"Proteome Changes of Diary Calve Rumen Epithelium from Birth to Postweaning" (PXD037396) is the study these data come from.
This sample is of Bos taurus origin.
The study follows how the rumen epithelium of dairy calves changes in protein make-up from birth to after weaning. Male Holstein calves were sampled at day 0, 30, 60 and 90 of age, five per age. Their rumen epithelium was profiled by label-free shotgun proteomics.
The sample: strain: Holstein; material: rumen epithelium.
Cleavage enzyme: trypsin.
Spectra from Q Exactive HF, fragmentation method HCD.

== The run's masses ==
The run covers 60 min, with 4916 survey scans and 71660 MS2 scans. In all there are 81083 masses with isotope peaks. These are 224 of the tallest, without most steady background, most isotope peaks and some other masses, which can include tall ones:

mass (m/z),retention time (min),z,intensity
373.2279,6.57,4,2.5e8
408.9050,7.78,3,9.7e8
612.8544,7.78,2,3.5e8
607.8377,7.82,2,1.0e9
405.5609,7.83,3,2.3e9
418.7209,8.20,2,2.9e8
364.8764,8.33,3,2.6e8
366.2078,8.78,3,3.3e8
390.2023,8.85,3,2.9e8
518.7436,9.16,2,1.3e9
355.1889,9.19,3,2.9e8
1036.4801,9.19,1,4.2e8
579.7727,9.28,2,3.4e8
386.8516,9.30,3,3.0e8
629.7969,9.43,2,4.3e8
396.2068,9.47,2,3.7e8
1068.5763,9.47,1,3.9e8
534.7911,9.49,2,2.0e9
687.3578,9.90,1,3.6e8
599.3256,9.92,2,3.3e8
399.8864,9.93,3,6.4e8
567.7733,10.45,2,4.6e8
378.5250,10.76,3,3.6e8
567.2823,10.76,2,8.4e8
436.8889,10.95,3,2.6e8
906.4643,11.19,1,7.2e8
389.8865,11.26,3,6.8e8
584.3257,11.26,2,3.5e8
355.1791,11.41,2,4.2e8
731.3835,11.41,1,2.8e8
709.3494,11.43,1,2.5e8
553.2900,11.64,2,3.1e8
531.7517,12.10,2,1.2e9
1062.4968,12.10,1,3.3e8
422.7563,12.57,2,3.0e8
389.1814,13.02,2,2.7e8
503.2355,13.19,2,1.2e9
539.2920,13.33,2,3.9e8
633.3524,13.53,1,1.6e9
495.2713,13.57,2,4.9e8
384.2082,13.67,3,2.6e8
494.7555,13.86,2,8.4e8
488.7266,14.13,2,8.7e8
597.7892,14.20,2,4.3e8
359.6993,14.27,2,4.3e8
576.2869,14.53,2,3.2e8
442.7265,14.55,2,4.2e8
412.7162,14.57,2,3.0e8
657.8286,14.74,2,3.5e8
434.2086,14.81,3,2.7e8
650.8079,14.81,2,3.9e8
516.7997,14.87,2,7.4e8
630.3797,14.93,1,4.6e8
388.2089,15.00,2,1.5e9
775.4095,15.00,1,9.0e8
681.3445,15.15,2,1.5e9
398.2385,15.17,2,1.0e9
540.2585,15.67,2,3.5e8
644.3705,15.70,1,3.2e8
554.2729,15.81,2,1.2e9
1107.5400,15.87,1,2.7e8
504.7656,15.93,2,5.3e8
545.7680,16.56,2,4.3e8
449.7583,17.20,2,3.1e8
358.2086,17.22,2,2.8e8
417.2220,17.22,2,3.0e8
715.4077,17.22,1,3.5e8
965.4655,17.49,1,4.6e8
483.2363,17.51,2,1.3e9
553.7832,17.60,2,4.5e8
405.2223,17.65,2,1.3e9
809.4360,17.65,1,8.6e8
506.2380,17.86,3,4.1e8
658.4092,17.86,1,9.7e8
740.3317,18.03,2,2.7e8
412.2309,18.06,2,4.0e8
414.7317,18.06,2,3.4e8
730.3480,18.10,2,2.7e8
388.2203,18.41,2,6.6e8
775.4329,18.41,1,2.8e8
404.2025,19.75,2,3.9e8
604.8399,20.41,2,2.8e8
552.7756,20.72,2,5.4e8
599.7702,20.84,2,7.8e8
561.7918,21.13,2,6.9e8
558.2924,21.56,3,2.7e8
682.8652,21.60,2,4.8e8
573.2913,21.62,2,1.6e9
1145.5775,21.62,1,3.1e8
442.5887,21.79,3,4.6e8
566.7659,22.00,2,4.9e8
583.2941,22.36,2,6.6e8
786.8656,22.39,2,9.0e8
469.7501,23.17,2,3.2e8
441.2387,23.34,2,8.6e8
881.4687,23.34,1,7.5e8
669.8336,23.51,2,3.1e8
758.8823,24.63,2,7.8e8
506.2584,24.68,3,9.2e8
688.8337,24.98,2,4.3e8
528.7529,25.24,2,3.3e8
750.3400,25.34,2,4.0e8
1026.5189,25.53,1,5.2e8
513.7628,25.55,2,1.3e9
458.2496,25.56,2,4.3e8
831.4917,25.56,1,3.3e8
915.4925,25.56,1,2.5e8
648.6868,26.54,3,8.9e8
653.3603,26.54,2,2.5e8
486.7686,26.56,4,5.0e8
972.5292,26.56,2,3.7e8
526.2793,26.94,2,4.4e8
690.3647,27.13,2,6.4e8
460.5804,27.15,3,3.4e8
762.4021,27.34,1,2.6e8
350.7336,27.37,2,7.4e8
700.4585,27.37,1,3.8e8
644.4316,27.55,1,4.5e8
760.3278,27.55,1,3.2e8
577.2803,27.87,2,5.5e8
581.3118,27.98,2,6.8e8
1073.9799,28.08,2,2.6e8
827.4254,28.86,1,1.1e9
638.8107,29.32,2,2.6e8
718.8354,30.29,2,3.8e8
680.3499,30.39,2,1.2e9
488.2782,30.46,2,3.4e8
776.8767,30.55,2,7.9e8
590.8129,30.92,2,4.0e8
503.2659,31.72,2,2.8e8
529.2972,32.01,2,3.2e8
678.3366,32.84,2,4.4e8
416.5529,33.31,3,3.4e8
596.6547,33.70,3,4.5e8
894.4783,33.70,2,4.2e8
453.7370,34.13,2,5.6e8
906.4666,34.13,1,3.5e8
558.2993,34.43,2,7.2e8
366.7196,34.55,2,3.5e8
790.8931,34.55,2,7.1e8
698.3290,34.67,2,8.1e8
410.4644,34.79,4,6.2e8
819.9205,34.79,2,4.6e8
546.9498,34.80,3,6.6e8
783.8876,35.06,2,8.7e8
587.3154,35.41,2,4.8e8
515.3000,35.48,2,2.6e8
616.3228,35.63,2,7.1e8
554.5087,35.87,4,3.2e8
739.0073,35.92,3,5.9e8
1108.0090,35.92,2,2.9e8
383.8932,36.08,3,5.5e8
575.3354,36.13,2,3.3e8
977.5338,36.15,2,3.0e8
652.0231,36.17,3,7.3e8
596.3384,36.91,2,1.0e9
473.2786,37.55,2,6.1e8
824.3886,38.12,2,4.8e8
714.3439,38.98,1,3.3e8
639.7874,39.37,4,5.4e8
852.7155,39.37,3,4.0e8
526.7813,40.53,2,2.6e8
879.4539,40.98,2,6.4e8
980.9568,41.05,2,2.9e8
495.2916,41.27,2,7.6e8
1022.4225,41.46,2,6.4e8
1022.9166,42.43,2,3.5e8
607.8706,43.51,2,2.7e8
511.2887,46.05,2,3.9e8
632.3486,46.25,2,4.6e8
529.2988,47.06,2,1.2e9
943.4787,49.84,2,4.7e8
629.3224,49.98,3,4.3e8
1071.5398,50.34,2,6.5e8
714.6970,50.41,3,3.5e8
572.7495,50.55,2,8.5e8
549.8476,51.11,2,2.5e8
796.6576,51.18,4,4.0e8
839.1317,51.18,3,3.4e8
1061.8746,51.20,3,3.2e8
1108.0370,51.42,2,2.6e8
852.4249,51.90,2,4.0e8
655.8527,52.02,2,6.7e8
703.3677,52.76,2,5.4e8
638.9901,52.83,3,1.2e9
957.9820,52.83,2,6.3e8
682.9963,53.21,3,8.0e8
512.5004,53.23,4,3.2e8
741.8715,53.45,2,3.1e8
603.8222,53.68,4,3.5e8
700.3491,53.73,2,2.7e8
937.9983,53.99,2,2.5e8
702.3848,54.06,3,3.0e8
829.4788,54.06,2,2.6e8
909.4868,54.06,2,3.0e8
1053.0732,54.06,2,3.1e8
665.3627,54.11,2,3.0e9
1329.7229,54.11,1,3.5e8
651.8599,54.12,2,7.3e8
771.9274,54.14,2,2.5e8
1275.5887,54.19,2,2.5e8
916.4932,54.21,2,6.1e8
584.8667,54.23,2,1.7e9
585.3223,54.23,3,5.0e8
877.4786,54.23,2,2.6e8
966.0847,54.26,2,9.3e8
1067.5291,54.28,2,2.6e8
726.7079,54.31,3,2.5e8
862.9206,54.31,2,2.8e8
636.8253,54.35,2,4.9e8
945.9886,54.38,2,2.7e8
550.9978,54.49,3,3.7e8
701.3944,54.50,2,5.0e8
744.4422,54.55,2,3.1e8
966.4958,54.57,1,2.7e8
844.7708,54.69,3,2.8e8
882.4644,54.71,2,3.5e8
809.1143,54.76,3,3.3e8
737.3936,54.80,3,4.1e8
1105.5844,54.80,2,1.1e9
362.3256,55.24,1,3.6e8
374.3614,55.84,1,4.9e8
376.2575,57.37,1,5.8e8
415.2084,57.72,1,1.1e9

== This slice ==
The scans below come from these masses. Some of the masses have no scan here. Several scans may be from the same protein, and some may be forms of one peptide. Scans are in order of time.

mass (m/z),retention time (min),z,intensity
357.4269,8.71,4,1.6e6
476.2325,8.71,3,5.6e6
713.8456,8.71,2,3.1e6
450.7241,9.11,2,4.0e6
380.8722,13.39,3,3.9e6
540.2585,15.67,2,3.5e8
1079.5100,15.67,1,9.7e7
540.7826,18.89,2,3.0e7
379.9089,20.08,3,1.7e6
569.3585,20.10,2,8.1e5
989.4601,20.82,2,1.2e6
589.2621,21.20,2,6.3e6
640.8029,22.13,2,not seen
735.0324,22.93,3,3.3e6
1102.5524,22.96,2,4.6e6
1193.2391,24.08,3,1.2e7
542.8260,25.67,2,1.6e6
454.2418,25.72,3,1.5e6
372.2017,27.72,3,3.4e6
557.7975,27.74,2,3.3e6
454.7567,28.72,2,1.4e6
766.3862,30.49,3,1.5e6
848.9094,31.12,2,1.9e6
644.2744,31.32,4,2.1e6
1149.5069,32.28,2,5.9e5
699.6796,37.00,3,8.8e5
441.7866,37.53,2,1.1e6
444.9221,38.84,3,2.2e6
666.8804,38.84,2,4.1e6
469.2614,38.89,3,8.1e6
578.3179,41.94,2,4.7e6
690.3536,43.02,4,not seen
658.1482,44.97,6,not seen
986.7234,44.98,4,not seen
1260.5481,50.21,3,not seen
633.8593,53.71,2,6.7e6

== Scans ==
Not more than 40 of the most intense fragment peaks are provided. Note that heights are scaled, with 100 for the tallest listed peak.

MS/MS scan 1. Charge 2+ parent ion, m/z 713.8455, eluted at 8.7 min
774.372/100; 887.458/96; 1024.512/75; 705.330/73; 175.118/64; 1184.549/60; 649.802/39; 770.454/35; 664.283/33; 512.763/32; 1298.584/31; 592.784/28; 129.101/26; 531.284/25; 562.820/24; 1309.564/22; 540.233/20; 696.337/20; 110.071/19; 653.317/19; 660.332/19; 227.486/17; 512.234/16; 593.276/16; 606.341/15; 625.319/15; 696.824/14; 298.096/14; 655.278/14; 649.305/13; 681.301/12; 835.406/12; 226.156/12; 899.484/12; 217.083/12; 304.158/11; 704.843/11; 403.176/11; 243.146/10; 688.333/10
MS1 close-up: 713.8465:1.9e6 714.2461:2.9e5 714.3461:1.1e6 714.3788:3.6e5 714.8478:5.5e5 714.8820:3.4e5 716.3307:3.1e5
Match: KNC[+57.0215]HLNENIER
Confidence: high
Alternative assignments: none
Matched peaks: 774.372 = y6, 887.458 = y7, 1024.512 = y8, 705.330 = prec-NH3 2+, 175.118 = y1, 1184.549 = y9, 649.802 = y10 2+, 512.763 = y8 2+, 1298.584 = y10, 592.784 = y9 2+, 531.284 = y4, 540.233 = b4, 110.071 = Imm-H, 653.317 = b5, 660.332 = y5, 625.319 = a5, 298.096 = internal-C[+57.0215]H, 304.158 = y2, 704.843 = prec-H2O 2+, 403.176 = b3, 243.146 = b2

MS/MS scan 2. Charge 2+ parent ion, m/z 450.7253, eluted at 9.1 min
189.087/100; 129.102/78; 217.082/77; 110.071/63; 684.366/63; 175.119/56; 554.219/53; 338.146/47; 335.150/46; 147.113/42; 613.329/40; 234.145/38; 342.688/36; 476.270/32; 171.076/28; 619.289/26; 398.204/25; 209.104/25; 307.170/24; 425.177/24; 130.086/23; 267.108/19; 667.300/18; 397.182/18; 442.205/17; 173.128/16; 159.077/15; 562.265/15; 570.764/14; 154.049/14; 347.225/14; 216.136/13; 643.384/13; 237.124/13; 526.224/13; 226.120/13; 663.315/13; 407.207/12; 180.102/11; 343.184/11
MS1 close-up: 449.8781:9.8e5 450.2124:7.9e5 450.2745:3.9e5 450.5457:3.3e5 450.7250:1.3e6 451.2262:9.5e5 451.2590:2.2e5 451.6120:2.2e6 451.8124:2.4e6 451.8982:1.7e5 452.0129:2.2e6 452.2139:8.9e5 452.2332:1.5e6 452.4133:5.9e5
Match: RWDGGGPR
Confidence: low
Alternative assignments: TSLSMFSK [very low]
The evidence is split between these peptides.
Matched peaks (first sequence): 175.119 = y1, 442.205 = prec-NH3 2+, 343.184 = b2

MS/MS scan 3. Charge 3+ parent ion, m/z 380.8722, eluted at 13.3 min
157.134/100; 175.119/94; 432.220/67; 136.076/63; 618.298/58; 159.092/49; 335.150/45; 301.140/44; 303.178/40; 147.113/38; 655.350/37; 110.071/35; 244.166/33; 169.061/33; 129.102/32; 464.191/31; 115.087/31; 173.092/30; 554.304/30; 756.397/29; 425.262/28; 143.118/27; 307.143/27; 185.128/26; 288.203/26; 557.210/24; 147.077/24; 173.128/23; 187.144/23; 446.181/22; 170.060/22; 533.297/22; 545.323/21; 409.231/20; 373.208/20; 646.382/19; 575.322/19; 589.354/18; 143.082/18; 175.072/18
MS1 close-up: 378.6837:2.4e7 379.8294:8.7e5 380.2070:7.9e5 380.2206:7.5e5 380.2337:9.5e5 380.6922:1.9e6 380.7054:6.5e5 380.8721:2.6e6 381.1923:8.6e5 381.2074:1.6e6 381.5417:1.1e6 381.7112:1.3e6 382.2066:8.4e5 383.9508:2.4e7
Match: ALEATTEHIR
Confidence: high
Alternative assignments: none
Matched peaks: 157.134 = a2, 175.119 = y1, 655.350 = y5, 110.071 = Imm-H, 554.304 = y4, 756.397 = y6, 425.262 = y3, 185.128 = b2, 288.203 = y2

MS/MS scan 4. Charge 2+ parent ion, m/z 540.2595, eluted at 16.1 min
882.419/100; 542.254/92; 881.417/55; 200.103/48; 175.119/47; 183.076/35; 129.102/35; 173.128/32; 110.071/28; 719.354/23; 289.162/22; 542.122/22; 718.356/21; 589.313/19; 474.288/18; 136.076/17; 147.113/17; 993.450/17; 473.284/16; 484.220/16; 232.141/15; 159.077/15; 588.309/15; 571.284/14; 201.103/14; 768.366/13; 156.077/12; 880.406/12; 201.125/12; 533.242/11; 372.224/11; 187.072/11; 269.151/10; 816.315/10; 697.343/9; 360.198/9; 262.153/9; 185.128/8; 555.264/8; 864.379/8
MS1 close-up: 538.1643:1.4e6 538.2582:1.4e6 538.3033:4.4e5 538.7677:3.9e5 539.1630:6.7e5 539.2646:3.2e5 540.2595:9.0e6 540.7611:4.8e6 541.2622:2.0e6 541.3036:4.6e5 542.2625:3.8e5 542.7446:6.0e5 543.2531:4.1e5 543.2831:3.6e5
Match: AQYEDIANR
Confidence: fairly high
Alternative assignments: none
Matched peaks: 200.103 = b2, 175.119 = y1, 183.076 = b2-NH3, 289.162 = y2, 136.076 = Imm-Y, 473.284 = y4, 588.309 = y5, 571.284 = y5-NH3, 880.406 = y7, 360.198 = y3

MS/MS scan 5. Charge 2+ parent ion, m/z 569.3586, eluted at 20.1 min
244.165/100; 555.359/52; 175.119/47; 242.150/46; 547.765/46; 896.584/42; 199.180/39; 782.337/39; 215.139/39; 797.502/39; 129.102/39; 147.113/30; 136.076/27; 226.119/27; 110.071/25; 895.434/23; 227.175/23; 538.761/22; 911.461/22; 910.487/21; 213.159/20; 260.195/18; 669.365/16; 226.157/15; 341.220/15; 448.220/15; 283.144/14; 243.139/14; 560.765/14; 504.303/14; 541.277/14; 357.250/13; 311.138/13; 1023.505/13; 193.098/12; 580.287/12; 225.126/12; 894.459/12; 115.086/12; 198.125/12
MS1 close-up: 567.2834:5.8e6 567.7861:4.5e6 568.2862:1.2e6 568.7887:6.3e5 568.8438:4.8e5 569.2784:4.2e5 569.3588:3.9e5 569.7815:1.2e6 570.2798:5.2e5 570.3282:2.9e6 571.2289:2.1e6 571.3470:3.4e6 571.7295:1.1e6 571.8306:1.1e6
Match: IQVNKPAVLR
Confidence: fairly high
Alternative assignments: none
Matched peaks: 555.359 = y5, 175.119 = y1, 242.150 = b2, 896.584 = y8, 797.502 = y7, 341.220 = b3, 504.303 = y9-NH3 2+, 225.126 = b2-NH3

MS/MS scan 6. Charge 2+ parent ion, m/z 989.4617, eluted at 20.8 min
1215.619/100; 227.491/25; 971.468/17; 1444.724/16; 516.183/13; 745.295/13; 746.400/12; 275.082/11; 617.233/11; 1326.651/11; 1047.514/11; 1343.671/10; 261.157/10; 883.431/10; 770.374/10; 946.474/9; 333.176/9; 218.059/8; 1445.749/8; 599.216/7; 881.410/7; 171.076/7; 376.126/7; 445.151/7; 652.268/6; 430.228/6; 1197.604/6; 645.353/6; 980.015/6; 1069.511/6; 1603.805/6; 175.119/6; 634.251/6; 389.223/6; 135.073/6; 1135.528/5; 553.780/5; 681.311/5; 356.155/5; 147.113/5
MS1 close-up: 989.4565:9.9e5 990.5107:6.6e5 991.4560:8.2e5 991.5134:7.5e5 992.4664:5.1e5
Match: C[+57.0215]GGTSATQPATAETQAIADK
Confidence: high
Alternative assignments: none
Matched peaks: 1215.619 = y12, 1444.724 = y14, 516.183 = b6-H2O, 745.295 = b8-H2O, 746.400 = y7, 275.082 = b3, 617.233 = b7-H2O, 1326.651 = y13-NH3, 1047.514 = y10, 1343.671 = y13, 946.474 = y9, 333.176 = y3, 218.059 = b2, 376.126 = b4, 445.151 = b5-H2O, 1197.604 = y12-H2O, 645.353 = y6, 147.113 = y1

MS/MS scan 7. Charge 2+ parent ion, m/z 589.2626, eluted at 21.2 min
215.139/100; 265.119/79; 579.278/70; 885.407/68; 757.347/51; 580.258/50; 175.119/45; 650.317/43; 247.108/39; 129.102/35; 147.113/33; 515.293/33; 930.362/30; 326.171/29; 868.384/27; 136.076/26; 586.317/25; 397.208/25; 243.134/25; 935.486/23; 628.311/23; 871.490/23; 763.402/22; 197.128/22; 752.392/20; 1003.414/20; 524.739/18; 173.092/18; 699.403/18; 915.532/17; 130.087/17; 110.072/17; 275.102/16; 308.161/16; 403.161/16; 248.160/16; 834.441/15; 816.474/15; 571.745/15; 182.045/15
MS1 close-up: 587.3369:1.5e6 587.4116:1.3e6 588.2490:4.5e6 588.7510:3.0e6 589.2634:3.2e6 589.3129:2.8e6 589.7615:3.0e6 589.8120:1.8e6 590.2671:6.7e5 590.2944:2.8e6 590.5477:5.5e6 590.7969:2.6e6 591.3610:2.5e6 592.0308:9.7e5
Match: EYQELMNTK and a sodium ion in place of a proton (+21.982 Da), position not fixed by the fragments
Confidence: fairly high
Alternative assignments: none
Matched peaks: 265.119 = a2, 885.407 = y7, 757.347 = y6, 580.258 = prec-H2O 2+, 129.102 = y1-H2O, 147.113 = y1, 930.362 = b7, 868.384 = y7-NH3, 136.076 = Imm-Y, 524.739 = y8 2+, 130.087 = y1-NH3, 275.102 = b2-H2O, 403.161 = b3-H2O, 248.160 = y2

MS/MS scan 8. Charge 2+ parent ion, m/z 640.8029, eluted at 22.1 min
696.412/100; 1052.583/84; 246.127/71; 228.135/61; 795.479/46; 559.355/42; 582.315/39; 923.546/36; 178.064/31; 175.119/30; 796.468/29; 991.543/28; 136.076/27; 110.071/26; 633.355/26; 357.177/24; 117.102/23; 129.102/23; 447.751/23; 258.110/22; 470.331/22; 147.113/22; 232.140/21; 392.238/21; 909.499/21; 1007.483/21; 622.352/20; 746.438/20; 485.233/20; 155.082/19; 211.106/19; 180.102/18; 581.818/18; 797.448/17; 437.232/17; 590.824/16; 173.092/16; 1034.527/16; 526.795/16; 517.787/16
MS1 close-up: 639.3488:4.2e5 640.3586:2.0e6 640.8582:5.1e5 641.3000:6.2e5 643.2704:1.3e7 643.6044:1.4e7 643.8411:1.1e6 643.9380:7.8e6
Match: C[+57.0215]IMGQDGTTLGK
Confidence: low
Alternative assignments: none
Matched peaks: 246.127 = a2, 129.102 = y1-H2O, 147.113 = y1, 1007.483 = y10

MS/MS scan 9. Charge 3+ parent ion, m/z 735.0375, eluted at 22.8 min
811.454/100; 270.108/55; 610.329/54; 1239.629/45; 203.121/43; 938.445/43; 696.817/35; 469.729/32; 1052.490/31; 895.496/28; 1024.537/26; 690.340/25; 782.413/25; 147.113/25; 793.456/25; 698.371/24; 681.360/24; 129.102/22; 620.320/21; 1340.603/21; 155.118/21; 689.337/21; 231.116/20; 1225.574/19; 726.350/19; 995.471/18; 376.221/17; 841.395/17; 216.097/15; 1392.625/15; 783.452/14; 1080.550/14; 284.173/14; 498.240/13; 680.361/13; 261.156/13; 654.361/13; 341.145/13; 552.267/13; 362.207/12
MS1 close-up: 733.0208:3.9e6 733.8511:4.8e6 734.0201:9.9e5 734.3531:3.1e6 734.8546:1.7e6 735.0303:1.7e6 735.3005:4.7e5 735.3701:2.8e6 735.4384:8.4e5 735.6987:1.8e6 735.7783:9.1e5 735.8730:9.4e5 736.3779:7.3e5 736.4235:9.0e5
Match: KPEELTIPGDAGGPC[+57.0215]APHTQK
Confidence: fairly high
Alternative assignments: none
Matched peaks: 811.454 = b7, 270.108 = internal-PGD, 610.329 = y5, 938.445 = y8, 696.817 = y14 2+, 469.729 = y8 2+, 1052.490 = y10, 147.113 = y1, 698.371 = b6, 681.360 = y6, 129.102 = y1-H2O, 995.471 = y9, 376.221 = y3, 841.395 = y7, 1392.625 = y14, 1080.550 = b10, 498.240 = y9 2+, 680.361 = b6-H2O, 341.145 = internal-PGDA

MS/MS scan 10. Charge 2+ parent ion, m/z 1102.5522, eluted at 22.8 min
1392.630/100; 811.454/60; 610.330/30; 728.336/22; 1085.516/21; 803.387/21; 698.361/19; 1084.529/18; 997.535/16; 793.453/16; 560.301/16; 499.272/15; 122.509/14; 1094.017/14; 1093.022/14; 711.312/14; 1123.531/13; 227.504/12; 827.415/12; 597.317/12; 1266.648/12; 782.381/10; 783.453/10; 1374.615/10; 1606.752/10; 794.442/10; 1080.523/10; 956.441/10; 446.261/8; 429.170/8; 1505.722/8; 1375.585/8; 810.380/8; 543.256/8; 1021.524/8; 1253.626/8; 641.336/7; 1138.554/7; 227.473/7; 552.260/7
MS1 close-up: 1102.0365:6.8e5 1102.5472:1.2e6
Match: KPEELTIPGDAGGPC[+57.0215]APHTQK via the M+1 peak
Confidence: fairly high
Alternative assignments: none
Matched peaks: 1392.630 = y14, 811.454 = b7, 610.330 = y5, 698.361 = b6, 793.453 = b7-H2O, 1093.022 = prec-H2O 2+, 1123.531 = y11, 597.317 = b5, 1374.615 = y14-H2O, 1606.752 = y16, 794.442 = b7-NH3, 956.441 = b19-NH3 2+, 1505.722 = y15, 1375.585 = y14-NH3

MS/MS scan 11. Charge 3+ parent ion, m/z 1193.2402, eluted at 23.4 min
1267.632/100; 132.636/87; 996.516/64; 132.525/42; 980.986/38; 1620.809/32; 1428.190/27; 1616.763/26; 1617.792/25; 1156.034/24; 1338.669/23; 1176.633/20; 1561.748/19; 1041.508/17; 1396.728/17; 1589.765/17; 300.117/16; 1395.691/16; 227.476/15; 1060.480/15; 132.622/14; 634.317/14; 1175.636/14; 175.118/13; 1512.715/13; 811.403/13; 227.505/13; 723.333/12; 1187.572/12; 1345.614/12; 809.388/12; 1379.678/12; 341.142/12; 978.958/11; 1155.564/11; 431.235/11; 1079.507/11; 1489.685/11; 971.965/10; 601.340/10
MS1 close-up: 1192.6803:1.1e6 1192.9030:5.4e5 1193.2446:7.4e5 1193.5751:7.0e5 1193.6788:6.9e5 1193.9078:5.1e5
Match: unknown

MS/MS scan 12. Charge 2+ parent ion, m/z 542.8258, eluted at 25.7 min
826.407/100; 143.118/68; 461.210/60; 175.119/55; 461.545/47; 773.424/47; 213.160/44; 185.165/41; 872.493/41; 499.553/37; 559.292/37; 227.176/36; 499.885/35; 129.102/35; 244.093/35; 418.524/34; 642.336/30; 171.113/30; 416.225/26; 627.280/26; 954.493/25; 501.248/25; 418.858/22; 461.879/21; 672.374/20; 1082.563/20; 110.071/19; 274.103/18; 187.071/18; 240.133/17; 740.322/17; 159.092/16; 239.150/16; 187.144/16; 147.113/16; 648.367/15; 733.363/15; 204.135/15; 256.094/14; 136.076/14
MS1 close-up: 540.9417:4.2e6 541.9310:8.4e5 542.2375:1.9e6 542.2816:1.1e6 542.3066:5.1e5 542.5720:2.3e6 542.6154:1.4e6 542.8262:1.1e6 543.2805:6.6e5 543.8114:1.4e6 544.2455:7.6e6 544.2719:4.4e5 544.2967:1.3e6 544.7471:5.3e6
Match: VLVTLAAQNR
Confidence: high
Alternative assignments: none
Matched peaks: 175.119 = y1, 773.424 = y7, 213.160 = b2, 185.165 = a2, 872.493 = y8, 559.292 = y5, 672.374 = y6

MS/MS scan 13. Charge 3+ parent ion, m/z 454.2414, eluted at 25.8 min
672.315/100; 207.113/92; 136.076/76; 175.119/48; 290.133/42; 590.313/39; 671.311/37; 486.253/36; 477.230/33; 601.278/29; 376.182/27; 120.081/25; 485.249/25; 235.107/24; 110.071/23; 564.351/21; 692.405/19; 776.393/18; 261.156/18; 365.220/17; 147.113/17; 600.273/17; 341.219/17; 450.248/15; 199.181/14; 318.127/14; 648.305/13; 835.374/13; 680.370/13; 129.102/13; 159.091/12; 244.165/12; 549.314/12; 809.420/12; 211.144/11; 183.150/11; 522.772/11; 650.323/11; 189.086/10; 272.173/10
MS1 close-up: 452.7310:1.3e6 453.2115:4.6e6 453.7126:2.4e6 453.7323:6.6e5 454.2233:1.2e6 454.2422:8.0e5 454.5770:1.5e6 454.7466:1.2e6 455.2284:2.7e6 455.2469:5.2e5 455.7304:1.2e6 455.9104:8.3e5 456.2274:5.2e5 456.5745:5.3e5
Match: LGFHQTQVFQR
Confidence: fairly high
Alternative assignments: none
Matched peaks: 175.119 = y1, 120.081 = Imm-F, 110.071 = Imm-H, 450.248 = y3, 549.314 = y4

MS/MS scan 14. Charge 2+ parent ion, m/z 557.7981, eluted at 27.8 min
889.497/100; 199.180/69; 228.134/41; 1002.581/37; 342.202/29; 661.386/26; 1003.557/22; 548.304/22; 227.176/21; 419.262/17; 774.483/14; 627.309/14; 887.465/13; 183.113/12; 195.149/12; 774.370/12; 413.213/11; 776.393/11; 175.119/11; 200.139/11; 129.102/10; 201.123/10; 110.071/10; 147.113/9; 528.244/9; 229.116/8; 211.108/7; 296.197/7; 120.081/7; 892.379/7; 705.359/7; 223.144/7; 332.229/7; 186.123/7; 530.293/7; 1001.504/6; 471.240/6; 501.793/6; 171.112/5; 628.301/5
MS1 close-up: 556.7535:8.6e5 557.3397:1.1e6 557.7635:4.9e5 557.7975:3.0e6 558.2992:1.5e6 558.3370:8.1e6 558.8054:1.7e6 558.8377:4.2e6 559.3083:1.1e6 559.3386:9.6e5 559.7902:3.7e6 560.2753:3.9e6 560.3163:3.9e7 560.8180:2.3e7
Match: LNLFVDHEK
Confidence: high
Alternative assignments: none
Matched peaks: 228.134 = b2, 627.309 = y5, 887.465 = y7, 774.370 = y6, 413.213 = y3, 200.139 = a2, 129.102 = y1-H2O, 110.071 = Imm-H, 147.113 = y1, 528.244 = y4, 211.108 = b2-NH3, 120.081 = Imm-F, 1001.504 = y8
Looks chimeric with: ILDLIESGKK, 2+, precursor 558.34. Ions: 227.176 = b2, 332.229 = y3, 342.202 = b3, 419.262 = y4, 548.304 = y5, 661.386 = y6, 889.497 = y8, 1002.581 = y9

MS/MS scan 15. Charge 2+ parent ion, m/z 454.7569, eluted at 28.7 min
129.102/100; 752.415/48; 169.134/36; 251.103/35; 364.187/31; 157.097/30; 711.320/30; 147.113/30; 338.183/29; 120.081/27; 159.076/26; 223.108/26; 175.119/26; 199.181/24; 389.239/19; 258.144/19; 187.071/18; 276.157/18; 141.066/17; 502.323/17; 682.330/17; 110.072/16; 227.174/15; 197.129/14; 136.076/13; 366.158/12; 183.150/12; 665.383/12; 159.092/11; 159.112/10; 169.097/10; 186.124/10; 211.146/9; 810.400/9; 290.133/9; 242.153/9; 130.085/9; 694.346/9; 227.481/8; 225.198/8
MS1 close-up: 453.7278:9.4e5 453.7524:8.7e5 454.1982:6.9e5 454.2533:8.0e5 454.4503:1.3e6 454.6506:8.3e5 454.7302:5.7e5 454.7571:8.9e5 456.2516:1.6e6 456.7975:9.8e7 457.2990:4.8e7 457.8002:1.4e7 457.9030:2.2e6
Match: GVSYLLEK
Confidence: high
Alternative assignments: none
Matched peaks: 129.102 = a2, 752.415 = y6, 364.187 = internal-SYL, 157.097 = b2, 147.113 = y1, 389.239 = y3, 258.144 = y2-H2O, 276.157 = y2, 502.323 = y4, 136.076 = Imm-Y, 665.383 = y5, 130.085 = y1-NH3

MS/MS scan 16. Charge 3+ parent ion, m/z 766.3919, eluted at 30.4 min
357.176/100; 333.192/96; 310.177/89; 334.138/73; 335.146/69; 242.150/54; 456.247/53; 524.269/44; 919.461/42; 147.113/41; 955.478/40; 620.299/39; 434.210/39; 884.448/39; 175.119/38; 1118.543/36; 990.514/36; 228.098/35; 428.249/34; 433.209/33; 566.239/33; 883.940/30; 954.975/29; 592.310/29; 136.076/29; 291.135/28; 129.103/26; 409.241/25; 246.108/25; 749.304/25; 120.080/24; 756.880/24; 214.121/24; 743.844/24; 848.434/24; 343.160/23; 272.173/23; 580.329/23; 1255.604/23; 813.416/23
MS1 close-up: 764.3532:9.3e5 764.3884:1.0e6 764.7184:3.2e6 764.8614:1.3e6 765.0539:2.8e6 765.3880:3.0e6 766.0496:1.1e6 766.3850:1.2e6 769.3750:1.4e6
Match: SSAAAAAAAAGQIHHVTEN[+0.9840]GGLYK via the M+1 peak
Confidence: low
Alternative assignments: none
Matched peaks: 310.177 = y2, 919.461 = y18 2+, 147.113 = y1, 955.478 = y19 2+ isotope, 884.448 = y17 2+ isotope, 1118.543 = y10, 990.514 = y20 2+, 228.098 = b3-H2O, 883.940 = y17 2+, 954.975 = y19 2+, 136.076 = Imm-Y, 129.103 = y1-H2O, 246.108 = b3, 848.434 = y16 2+, 343.160 = internal-N[+0.9840]GGL, 1255.604 = y11

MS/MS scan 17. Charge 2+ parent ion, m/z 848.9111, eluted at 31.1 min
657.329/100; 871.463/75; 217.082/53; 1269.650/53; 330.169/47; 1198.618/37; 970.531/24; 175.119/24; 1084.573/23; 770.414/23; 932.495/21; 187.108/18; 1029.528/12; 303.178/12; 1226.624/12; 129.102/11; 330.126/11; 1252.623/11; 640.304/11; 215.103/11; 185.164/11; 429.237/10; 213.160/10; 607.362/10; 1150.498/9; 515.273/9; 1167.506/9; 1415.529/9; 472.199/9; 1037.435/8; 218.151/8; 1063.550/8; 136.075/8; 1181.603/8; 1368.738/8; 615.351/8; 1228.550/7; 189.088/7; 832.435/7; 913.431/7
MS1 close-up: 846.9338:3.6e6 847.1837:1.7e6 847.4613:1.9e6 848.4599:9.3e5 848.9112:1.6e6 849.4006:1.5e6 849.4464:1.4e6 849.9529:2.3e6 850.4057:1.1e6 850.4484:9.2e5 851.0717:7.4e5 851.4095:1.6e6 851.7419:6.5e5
Match: no reliable match

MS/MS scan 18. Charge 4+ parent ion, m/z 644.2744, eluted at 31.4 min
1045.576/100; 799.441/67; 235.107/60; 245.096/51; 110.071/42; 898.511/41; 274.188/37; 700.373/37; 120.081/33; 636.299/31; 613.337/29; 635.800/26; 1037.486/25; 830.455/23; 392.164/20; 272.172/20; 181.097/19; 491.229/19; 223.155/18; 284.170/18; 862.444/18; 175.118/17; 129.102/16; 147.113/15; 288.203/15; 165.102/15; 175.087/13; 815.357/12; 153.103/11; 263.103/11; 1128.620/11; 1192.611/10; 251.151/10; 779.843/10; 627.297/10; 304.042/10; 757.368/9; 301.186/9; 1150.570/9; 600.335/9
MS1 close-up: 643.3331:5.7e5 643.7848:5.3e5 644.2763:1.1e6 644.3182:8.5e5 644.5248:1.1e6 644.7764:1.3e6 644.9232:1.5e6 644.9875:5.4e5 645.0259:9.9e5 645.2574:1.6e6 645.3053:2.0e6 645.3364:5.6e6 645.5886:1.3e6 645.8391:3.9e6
Match: DFFC[+57.0215]PQHSEC[+57.0215]IC[+57.0215]HVC[+57.0215]VVDHK
Confidence: low
Alternative assignments: none
Matched peaks: 235.107 = a2, 245.096 = b2-H2O, 110.071 = Imm-H, 120.081 = Imm-F, 392.164 = b3-H2O, 284.170 = y2, 129.102 = y1-H2O, 147.113 = y1, 263.103 = b2, 757.368 = y6

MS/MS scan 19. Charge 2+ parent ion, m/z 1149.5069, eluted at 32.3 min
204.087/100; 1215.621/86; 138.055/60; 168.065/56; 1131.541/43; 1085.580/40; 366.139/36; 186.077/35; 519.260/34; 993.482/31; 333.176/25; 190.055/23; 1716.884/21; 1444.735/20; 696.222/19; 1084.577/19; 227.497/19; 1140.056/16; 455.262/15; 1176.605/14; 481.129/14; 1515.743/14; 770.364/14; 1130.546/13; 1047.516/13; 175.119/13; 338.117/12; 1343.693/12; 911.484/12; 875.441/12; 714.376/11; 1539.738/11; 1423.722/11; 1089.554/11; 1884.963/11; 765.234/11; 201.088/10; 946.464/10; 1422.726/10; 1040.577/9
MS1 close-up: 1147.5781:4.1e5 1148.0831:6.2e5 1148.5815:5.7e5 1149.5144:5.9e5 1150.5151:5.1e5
Relative to scan 6, the neutral mass is about 320.09 Da heavier. The peaks in common include scan 6's y3, y10, y12, y13 and y14. Shifted by that mass: scan 6's b4 to 696.222 (b6 here).
Match: [+42.0106]-M[+15.9949]MC[+57.0215]GGTSATQPATAETQAIADK
Confidence: medium
Alternative assignments: [+42.0106]-MM[+15.9949]C[+57.0215]GGTSATQPATAETQAIADK [very low]
The site of the modification is ambiguous.
Matched peaks (first sequence): 1215.621 = y12, 333.176 = y3, 190.055 = b1, 1444.735 = y14, 696.222 = b6, 481.129 = b3, 1515.743 = y15, 1047.516 = y10, 1343.693 = y13, 875.441 = y8, 765.234 = b7-H2O

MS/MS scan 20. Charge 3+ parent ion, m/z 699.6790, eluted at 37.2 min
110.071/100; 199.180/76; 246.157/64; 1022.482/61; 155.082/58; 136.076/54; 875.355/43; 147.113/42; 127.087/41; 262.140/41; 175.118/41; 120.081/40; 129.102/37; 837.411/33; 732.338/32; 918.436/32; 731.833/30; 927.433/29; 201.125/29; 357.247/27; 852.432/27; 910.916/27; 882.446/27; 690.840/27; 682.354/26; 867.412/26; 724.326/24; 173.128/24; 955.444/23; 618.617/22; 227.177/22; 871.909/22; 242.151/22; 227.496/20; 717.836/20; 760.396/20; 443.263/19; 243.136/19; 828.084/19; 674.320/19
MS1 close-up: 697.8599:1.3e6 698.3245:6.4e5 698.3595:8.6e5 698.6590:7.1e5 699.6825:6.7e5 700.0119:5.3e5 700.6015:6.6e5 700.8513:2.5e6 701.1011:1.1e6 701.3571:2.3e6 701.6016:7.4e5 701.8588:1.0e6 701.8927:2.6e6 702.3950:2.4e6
Match: IIQHEMDHLQGC[+57.0215]LFIDK
Confidence: fairly high
Alternative assignments: none
Matched peaks: 110.071 = Imm-H, 199.180 = a2, 147.113 = y1, 262.140 = y2, 120.081 = Imm-F, 129.102 = y1-H2O, 732.338 = b12 2+ isotope, 918.436 = b15 2+, 731.833 = b12 2+, 927.433 = y15-NH3 2+, 852.432 = y7, 867.412 = b7, 227.177 = b2, 871.909 = y14 2+

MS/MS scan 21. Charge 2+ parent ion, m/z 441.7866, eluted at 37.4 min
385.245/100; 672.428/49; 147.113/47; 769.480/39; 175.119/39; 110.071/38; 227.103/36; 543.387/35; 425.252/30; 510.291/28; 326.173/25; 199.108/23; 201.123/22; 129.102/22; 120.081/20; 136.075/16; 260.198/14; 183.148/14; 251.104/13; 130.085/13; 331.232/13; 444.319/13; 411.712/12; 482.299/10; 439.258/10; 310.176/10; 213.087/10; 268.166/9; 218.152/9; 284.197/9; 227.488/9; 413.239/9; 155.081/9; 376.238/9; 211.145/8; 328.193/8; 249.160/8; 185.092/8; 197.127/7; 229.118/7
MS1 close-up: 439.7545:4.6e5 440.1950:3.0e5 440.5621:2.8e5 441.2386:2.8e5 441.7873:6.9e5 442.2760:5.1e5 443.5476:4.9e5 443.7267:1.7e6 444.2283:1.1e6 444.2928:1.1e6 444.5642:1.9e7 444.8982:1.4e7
Match: LPEVIALK
Confidence: high
Alternative assignments: none
Matched peaks: 385.245 = y7 2+, 672.428 = y6, 147.113 = y1, 769.480 = y7, 227.103 = internal-PE, 543.387 = y5, 510.291 = internal-PEVIA, 326.173 = internal-PEV, 199.108 = internal-PE-CO, 201.123 = internal-EV-CO, 129.102 = y1-H2O, 260.198 = y2, 183.148 = a2, 130.085 = y1-NH3, 331.232 = y3, 444.319 = y4, 439.258 = b4, 284.197 = internal-VIA, 413.239 = internal-EVIA, 376.238 = y7-H2O 2+, 211.145 = b2, 229.118 = internal-EV

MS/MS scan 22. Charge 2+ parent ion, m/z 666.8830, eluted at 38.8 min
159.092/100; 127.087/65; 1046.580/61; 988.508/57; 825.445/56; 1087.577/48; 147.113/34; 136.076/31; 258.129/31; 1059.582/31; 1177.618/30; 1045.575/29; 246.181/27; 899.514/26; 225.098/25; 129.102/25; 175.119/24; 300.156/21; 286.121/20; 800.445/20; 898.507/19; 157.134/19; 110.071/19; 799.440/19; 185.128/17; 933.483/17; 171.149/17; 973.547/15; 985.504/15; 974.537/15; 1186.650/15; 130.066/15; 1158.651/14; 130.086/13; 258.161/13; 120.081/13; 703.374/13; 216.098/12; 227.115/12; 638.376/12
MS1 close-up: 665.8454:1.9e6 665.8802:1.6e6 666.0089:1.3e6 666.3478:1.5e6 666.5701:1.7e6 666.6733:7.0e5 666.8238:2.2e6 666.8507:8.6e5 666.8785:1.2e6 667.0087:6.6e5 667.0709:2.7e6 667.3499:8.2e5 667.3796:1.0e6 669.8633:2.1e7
Match: SRPELLEYVVK
Confidence: fairly high
Alternative assignments: none
Matched peaks: 988.508 = b8, 825.445 = b7, 1087.577 = b9, 147.113 = y1, 136.076 = Imm-Y, 1059.582 = a9, 246.181 = y2, 129.102 = y1-H2O, 1186.650 = b10, 1158.651 = a10, 130.086 = y1-NH3, 227.115 = b2-NH3

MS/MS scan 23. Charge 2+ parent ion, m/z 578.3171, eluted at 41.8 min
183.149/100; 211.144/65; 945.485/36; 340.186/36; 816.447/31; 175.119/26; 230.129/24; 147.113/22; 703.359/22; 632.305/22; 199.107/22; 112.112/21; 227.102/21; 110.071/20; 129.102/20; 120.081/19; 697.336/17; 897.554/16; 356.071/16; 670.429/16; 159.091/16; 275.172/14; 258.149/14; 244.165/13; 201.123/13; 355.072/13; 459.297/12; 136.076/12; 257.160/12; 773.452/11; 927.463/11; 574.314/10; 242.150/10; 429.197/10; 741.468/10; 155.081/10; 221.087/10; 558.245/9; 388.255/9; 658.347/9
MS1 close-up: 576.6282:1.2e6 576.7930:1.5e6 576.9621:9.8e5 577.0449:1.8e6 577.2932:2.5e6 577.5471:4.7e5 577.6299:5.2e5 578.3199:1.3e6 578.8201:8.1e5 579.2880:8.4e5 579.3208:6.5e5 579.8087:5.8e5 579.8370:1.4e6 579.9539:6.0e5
Match: [+26.0157]-LAELEDALQK
Confidence: fairly high
Alternative assignments: none
Matched peaks: 183.149 = a2, 211.144 = b2, 945.485 = y8, 340.186 = b3, 816.447 = y7, 147.113 = y1, 703.359 = y6, 112.112 = a1, 129.102 = y1-H2O, 697.336 = b6, 275.172 = y2, 258.149 = y2-NH3, 459.297 = y4, 257.160 = y2-H2O, 927.463 = y8-H2O, 574.314 = y5, 242.150 = internal-LQ, 429.197 = internal-LEDA, 388.255 = y3

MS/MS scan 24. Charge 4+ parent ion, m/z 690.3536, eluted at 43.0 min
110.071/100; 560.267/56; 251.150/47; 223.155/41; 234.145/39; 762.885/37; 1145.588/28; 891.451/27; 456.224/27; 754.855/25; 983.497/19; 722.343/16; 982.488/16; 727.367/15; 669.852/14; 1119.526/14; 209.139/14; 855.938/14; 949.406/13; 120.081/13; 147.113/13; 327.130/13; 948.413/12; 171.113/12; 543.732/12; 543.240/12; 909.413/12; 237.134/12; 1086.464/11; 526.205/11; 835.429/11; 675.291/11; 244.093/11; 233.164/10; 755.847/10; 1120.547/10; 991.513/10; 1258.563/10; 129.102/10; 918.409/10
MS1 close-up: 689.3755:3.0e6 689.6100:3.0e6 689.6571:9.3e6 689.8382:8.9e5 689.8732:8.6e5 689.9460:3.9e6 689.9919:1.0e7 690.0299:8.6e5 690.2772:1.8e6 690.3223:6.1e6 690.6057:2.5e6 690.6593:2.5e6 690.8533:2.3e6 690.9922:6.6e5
Match: VALSENYTVASVADASLNYRPHPQR
Confidence: fairly high
Alternative assignments: none
Matched peaks: 110.071 = Imm-H, 762.885 = y13 2+, 891.451 = y16 2+, 727.367 = y12 2+, 669.852 = y11 2+, 855.938 = y15 2+, 171.113 = b2, 991.513 = y18 2+
Looks chimeric with: HLNEIDLFHC[+57.0215]IDPNDSK, 3+, precursor 689.66. Ions: 147.113 = y1, 234.145 = y2, 251.150 = b2, 560.267 = y5, 675.291 = y6, 722.343 = b6, 835.429 = b7, 948.413 = y8

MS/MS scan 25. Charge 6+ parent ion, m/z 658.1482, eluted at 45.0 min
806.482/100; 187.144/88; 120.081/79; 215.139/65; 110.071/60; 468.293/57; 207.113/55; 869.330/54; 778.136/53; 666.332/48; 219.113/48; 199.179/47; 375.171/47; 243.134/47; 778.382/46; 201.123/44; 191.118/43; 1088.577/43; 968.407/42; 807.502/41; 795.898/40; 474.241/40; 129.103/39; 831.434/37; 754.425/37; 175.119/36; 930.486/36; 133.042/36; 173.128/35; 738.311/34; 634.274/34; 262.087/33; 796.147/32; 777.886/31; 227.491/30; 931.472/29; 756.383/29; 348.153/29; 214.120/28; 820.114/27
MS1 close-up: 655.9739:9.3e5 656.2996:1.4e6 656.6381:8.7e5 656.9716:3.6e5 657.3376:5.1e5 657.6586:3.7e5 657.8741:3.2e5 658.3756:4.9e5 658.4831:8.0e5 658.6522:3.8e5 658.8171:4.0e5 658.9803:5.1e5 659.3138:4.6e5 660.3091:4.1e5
Match: TC[+57.0215]LVC[+57.0215]MASFC[+57.0215]QEHLRPHLDSPAFQDHPLQPPVR
Confidence: low
Alternative assignments: none
Matched peaks: 806.482 = y7, 120.081 = Imm-F, 110.071 = Imm-H, 468.293 = y4, 375.171 = b3, 474.241 = b4, 175.119 = y1, 133.042 = Imm-C(cam), 634.274 = b5, 262.087 = b2

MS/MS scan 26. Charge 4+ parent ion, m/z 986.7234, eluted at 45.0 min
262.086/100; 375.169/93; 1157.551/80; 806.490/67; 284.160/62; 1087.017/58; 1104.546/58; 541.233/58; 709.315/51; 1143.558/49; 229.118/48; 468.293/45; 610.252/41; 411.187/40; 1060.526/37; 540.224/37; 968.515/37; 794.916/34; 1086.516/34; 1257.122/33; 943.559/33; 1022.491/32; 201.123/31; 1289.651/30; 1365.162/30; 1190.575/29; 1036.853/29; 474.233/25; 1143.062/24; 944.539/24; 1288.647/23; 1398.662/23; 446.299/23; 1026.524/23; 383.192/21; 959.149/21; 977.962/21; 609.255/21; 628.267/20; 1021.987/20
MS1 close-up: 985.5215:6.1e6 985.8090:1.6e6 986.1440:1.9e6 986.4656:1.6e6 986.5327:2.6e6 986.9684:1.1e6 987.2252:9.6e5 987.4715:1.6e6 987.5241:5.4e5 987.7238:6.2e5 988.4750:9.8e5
Match: TC[+57.0215]LVC[+57.0215]MASFC[+57.0215]QEHLRPHLDSPAFQDHPLQPPVR
Confidence: fairly high
Alternative assignments: none
Matched peaks: 262.086 = b2, 375.169 = b3, 1157.551 = y29 3+, 806.490 = y7, 468.293 = y4, 1060.526 = y27 3+, 794.916 = y14 2+, 1190.575 = y30 3+, 1036.853 = y26 3+, 474.233 = b4

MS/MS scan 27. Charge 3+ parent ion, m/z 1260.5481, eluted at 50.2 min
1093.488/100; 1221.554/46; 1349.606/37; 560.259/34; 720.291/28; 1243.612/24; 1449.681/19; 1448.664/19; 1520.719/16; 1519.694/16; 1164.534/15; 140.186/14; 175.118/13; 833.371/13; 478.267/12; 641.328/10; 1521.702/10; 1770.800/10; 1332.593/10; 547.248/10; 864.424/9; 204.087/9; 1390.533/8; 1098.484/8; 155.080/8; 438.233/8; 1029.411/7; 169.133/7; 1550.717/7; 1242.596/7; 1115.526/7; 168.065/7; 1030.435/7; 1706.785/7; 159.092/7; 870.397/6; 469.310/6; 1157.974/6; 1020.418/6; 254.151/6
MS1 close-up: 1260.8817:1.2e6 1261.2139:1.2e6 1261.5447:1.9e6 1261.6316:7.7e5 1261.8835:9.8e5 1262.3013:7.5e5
Match: GPVTTPC[+57.0215]GHNFC[+57.0215]GAC[+57.0215]LDETWAVQGAPYLC[+57.0215]PQC[+57.0215]R
Confidence: fairly high
Alternative assignments: none
Matched peaks: 1093.488 = y8, 1221.554 = y10, 1349.606 = y11, 560.259 = y4, 720.291 = y5, 1448.664 = y12, 1519.694 = y13, 1164.534 = y9, 175.118 = y1, 833.371 = y6, 1332.593 = y11-NH3, 547.248 = y8 2+, 155.080 = b2, 438.233 = b5-H2O, 1029.411 = b19-NH3 2+, 159.092 = Imm-W, 1157.974 = b21-NH3 2+, 254.151 = b3

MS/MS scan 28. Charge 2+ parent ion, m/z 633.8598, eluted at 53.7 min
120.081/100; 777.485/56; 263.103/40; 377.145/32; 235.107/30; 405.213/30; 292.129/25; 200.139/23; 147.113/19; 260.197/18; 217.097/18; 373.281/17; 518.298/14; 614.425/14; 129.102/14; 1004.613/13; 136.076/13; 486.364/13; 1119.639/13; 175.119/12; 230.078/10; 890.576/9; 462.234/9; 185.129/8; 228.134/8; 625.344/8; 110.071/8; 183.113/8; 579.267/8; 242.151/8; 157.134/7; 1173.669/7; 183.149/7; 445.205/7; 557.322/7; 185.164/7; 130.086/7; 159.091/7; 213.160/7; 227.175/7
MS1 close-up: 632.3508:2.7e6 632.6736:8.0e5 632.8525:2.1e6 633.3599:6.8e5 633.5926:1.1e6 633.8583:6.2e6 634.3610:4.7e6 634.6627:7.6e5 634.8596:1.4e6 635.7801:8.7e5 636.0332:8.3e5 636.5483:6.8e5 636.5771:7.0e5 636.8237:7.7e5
Match: FDNIYQIILK
Confidence: high
Alternative assignments: none
Matched peaks: 120.081 = Imm-F, 777.485 = y6, 263.103 = b2, 377.145 = b3, 235.107 = a2, 405.213 = internal-IYQ, 292.129 = internal-YQ, 200.139 = internal-NI-CO, 147.113 = y1, 260.197 = y2, 373.281 = y3, 518.298 = internal-IYQI, 614.425 = y5, 129.102 = y1-H2O, 1004.613 = y8, 136.076 = Imm-Y, 486.364 = y4, 1119.639 = y9, 230.078 = internal-DN, 890.576 = y7, 228.134 = internal-NI, 625.344 = prec-NH3 2+, 242.151 = internal-QI, 130.086 = y1-NH3, 227.175 = internal-II

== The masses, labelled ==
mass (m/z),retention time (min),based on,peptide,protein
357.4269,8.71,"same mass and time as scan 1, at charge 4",KNC[+57.0215]HLNENIER,IDI1
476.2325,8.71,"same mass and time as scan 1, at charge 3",KNC[+57.0215]HLNENIER,IDI1
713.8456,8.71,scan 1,KNC[+57.0215]HLNENIER,IDI1
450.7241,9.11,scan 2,RWDGGGPR (only a guess),"THUMPD1, if the peptide is right"
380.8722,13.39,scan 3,ALEATTEHIR,TLN1
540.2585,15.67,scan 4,AQYEDIANR,KRT5 (or a close relative)
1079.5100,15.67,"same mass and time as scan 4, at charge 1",AQYEDIANR,KRT5 (or a close relative)
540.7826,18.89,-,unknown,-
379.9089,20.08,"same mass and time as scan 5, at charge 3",IQVNKPAVLR,DERA
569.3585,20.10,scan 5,IQVNKPAVLR,DERA
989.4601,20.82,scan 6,C[+57.0215]GGTSATQPATAETQAIADK,CSTB
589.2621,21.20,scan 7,EYQELMNTK with a sodium ion in place of a proton (+21.982 Da) (unlocalised),KRT5 (or a close relative)
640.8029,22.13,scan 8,C[+57.0215]IMGQDGTTLGK (uncertain),"SPTLC2, if the peptide is right"
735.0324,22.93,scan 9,KPEELTIPGDAGGPC[+57.0215]APHTQK,TRIM25
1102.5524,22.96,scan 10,KPEELTIPGDAGGPC[+57.0215]APHTQK via the M+1 peak,TRIM25
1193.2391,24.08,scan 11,unknown,-
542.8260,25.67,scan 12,VLVTLAAQNR,TBRG4
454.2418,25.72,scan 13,LGFHQTQVFQR,TBRG4
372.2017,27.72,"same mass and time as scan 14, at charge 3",LNLFVDHEK,IDI1
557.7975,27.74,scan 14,LNLFVDHEK,IDI1
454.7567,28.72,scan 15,GVSYLLEK,LSS
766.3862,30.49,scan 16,SSAAAAAAAAGQIHHVTEN[+0.9840]GGLYK via the M+1 peak (only a guess),"SPTLC2, if the peptide is right"
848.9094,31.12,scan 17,unknown,-
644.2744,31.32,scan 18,DFFC[+57.0215]PQHSEC[+57.0215]IC[+57.0215]HVC[+57.0215]VVDHK (uncertain),"TRIM25, if the peptide is right"
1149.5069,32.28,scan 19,[+42.0106]-M[+15.9949]MC[+57.0215]GGTSATQPATAETQAIADK (site uncertain),CSTB
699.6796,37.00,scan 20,IIQHEMDHLQGC[+57.0215]LFIDK,PDF
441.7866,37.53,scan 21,LPEVIALK,SPTLC2
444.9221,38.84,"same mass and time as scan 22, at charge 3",SRPELLEYVVK,TRIM25
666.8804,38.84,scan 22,SRPELLEYVVK,TRIM25
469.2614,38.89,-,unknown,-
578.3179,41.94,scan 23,[+26.0157]-LAELEDALQK,KRT5 (or a close relative)
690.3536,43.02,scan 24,VALSENYTVASVADASLNYRPHPQR,TRIM25
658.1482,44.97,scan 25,TC[+57.0215]LVC[+57.0215]MASFC[+57.0215]QEHLRPHLDSPAFQDHPLQPPVR (uncertain),"TRIM25, if the peptide is right"
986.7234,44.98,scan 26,TC[+57.0215]LVC[+57.0215]MASFC[+57.0215]QEHLRPHLDSPAFQDHPLQPPVR,TRIM25
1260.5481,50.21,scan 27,GPVTTPC[+57.0215]GHNFC[+57.0215]GAC[+57.0215]LDETWAVQGAPYLC[+57.0215]PQC[+57.0215]R,TRIM25
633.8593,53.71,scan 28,FDNIYQIILK,TRIM25

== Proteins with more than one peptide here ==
- Scans 1 and 14: 2 peptides of Isopentenyl-diphosphate Delta-isomerase 1 (IDI1, Q1LZ95). These scans cover residues 37-47 and 215-223 of its 227 residues.
- Scans 4, 7 and 23: 3 peptides of Keratin, type II cytoskeletal 5 (KRT5, Q5XQN5). These scans cover residues 345-353, 433-442 and 453-461 of its 601 residues. 1 of the peptides could also come from a close relative.
- Scans 6 and 19: 2 peptides of Cystatin-B (CSTB, P25417). These scans cover residues 1-22 of its 98 residues.
- Scans 9, 10, 22, 24, 26, 27 and 28: 6 peptides of E3 ubiquitin/ISG15 ligase TRIM25 (TRIM25, A6QLA8). These scans cover residues 22-54, 119-151, 275-284, 360-380, 449-459 and 471-495 of its 631 residues. Scans 18 and 25 may belong here too.
- Scans 12 and 13: 2 peptides of FAST kinase domain-containing protein 4 (TBRG4, Q3SZK4). These scans cover residues 262-271 and 306-316 of its 632 residues.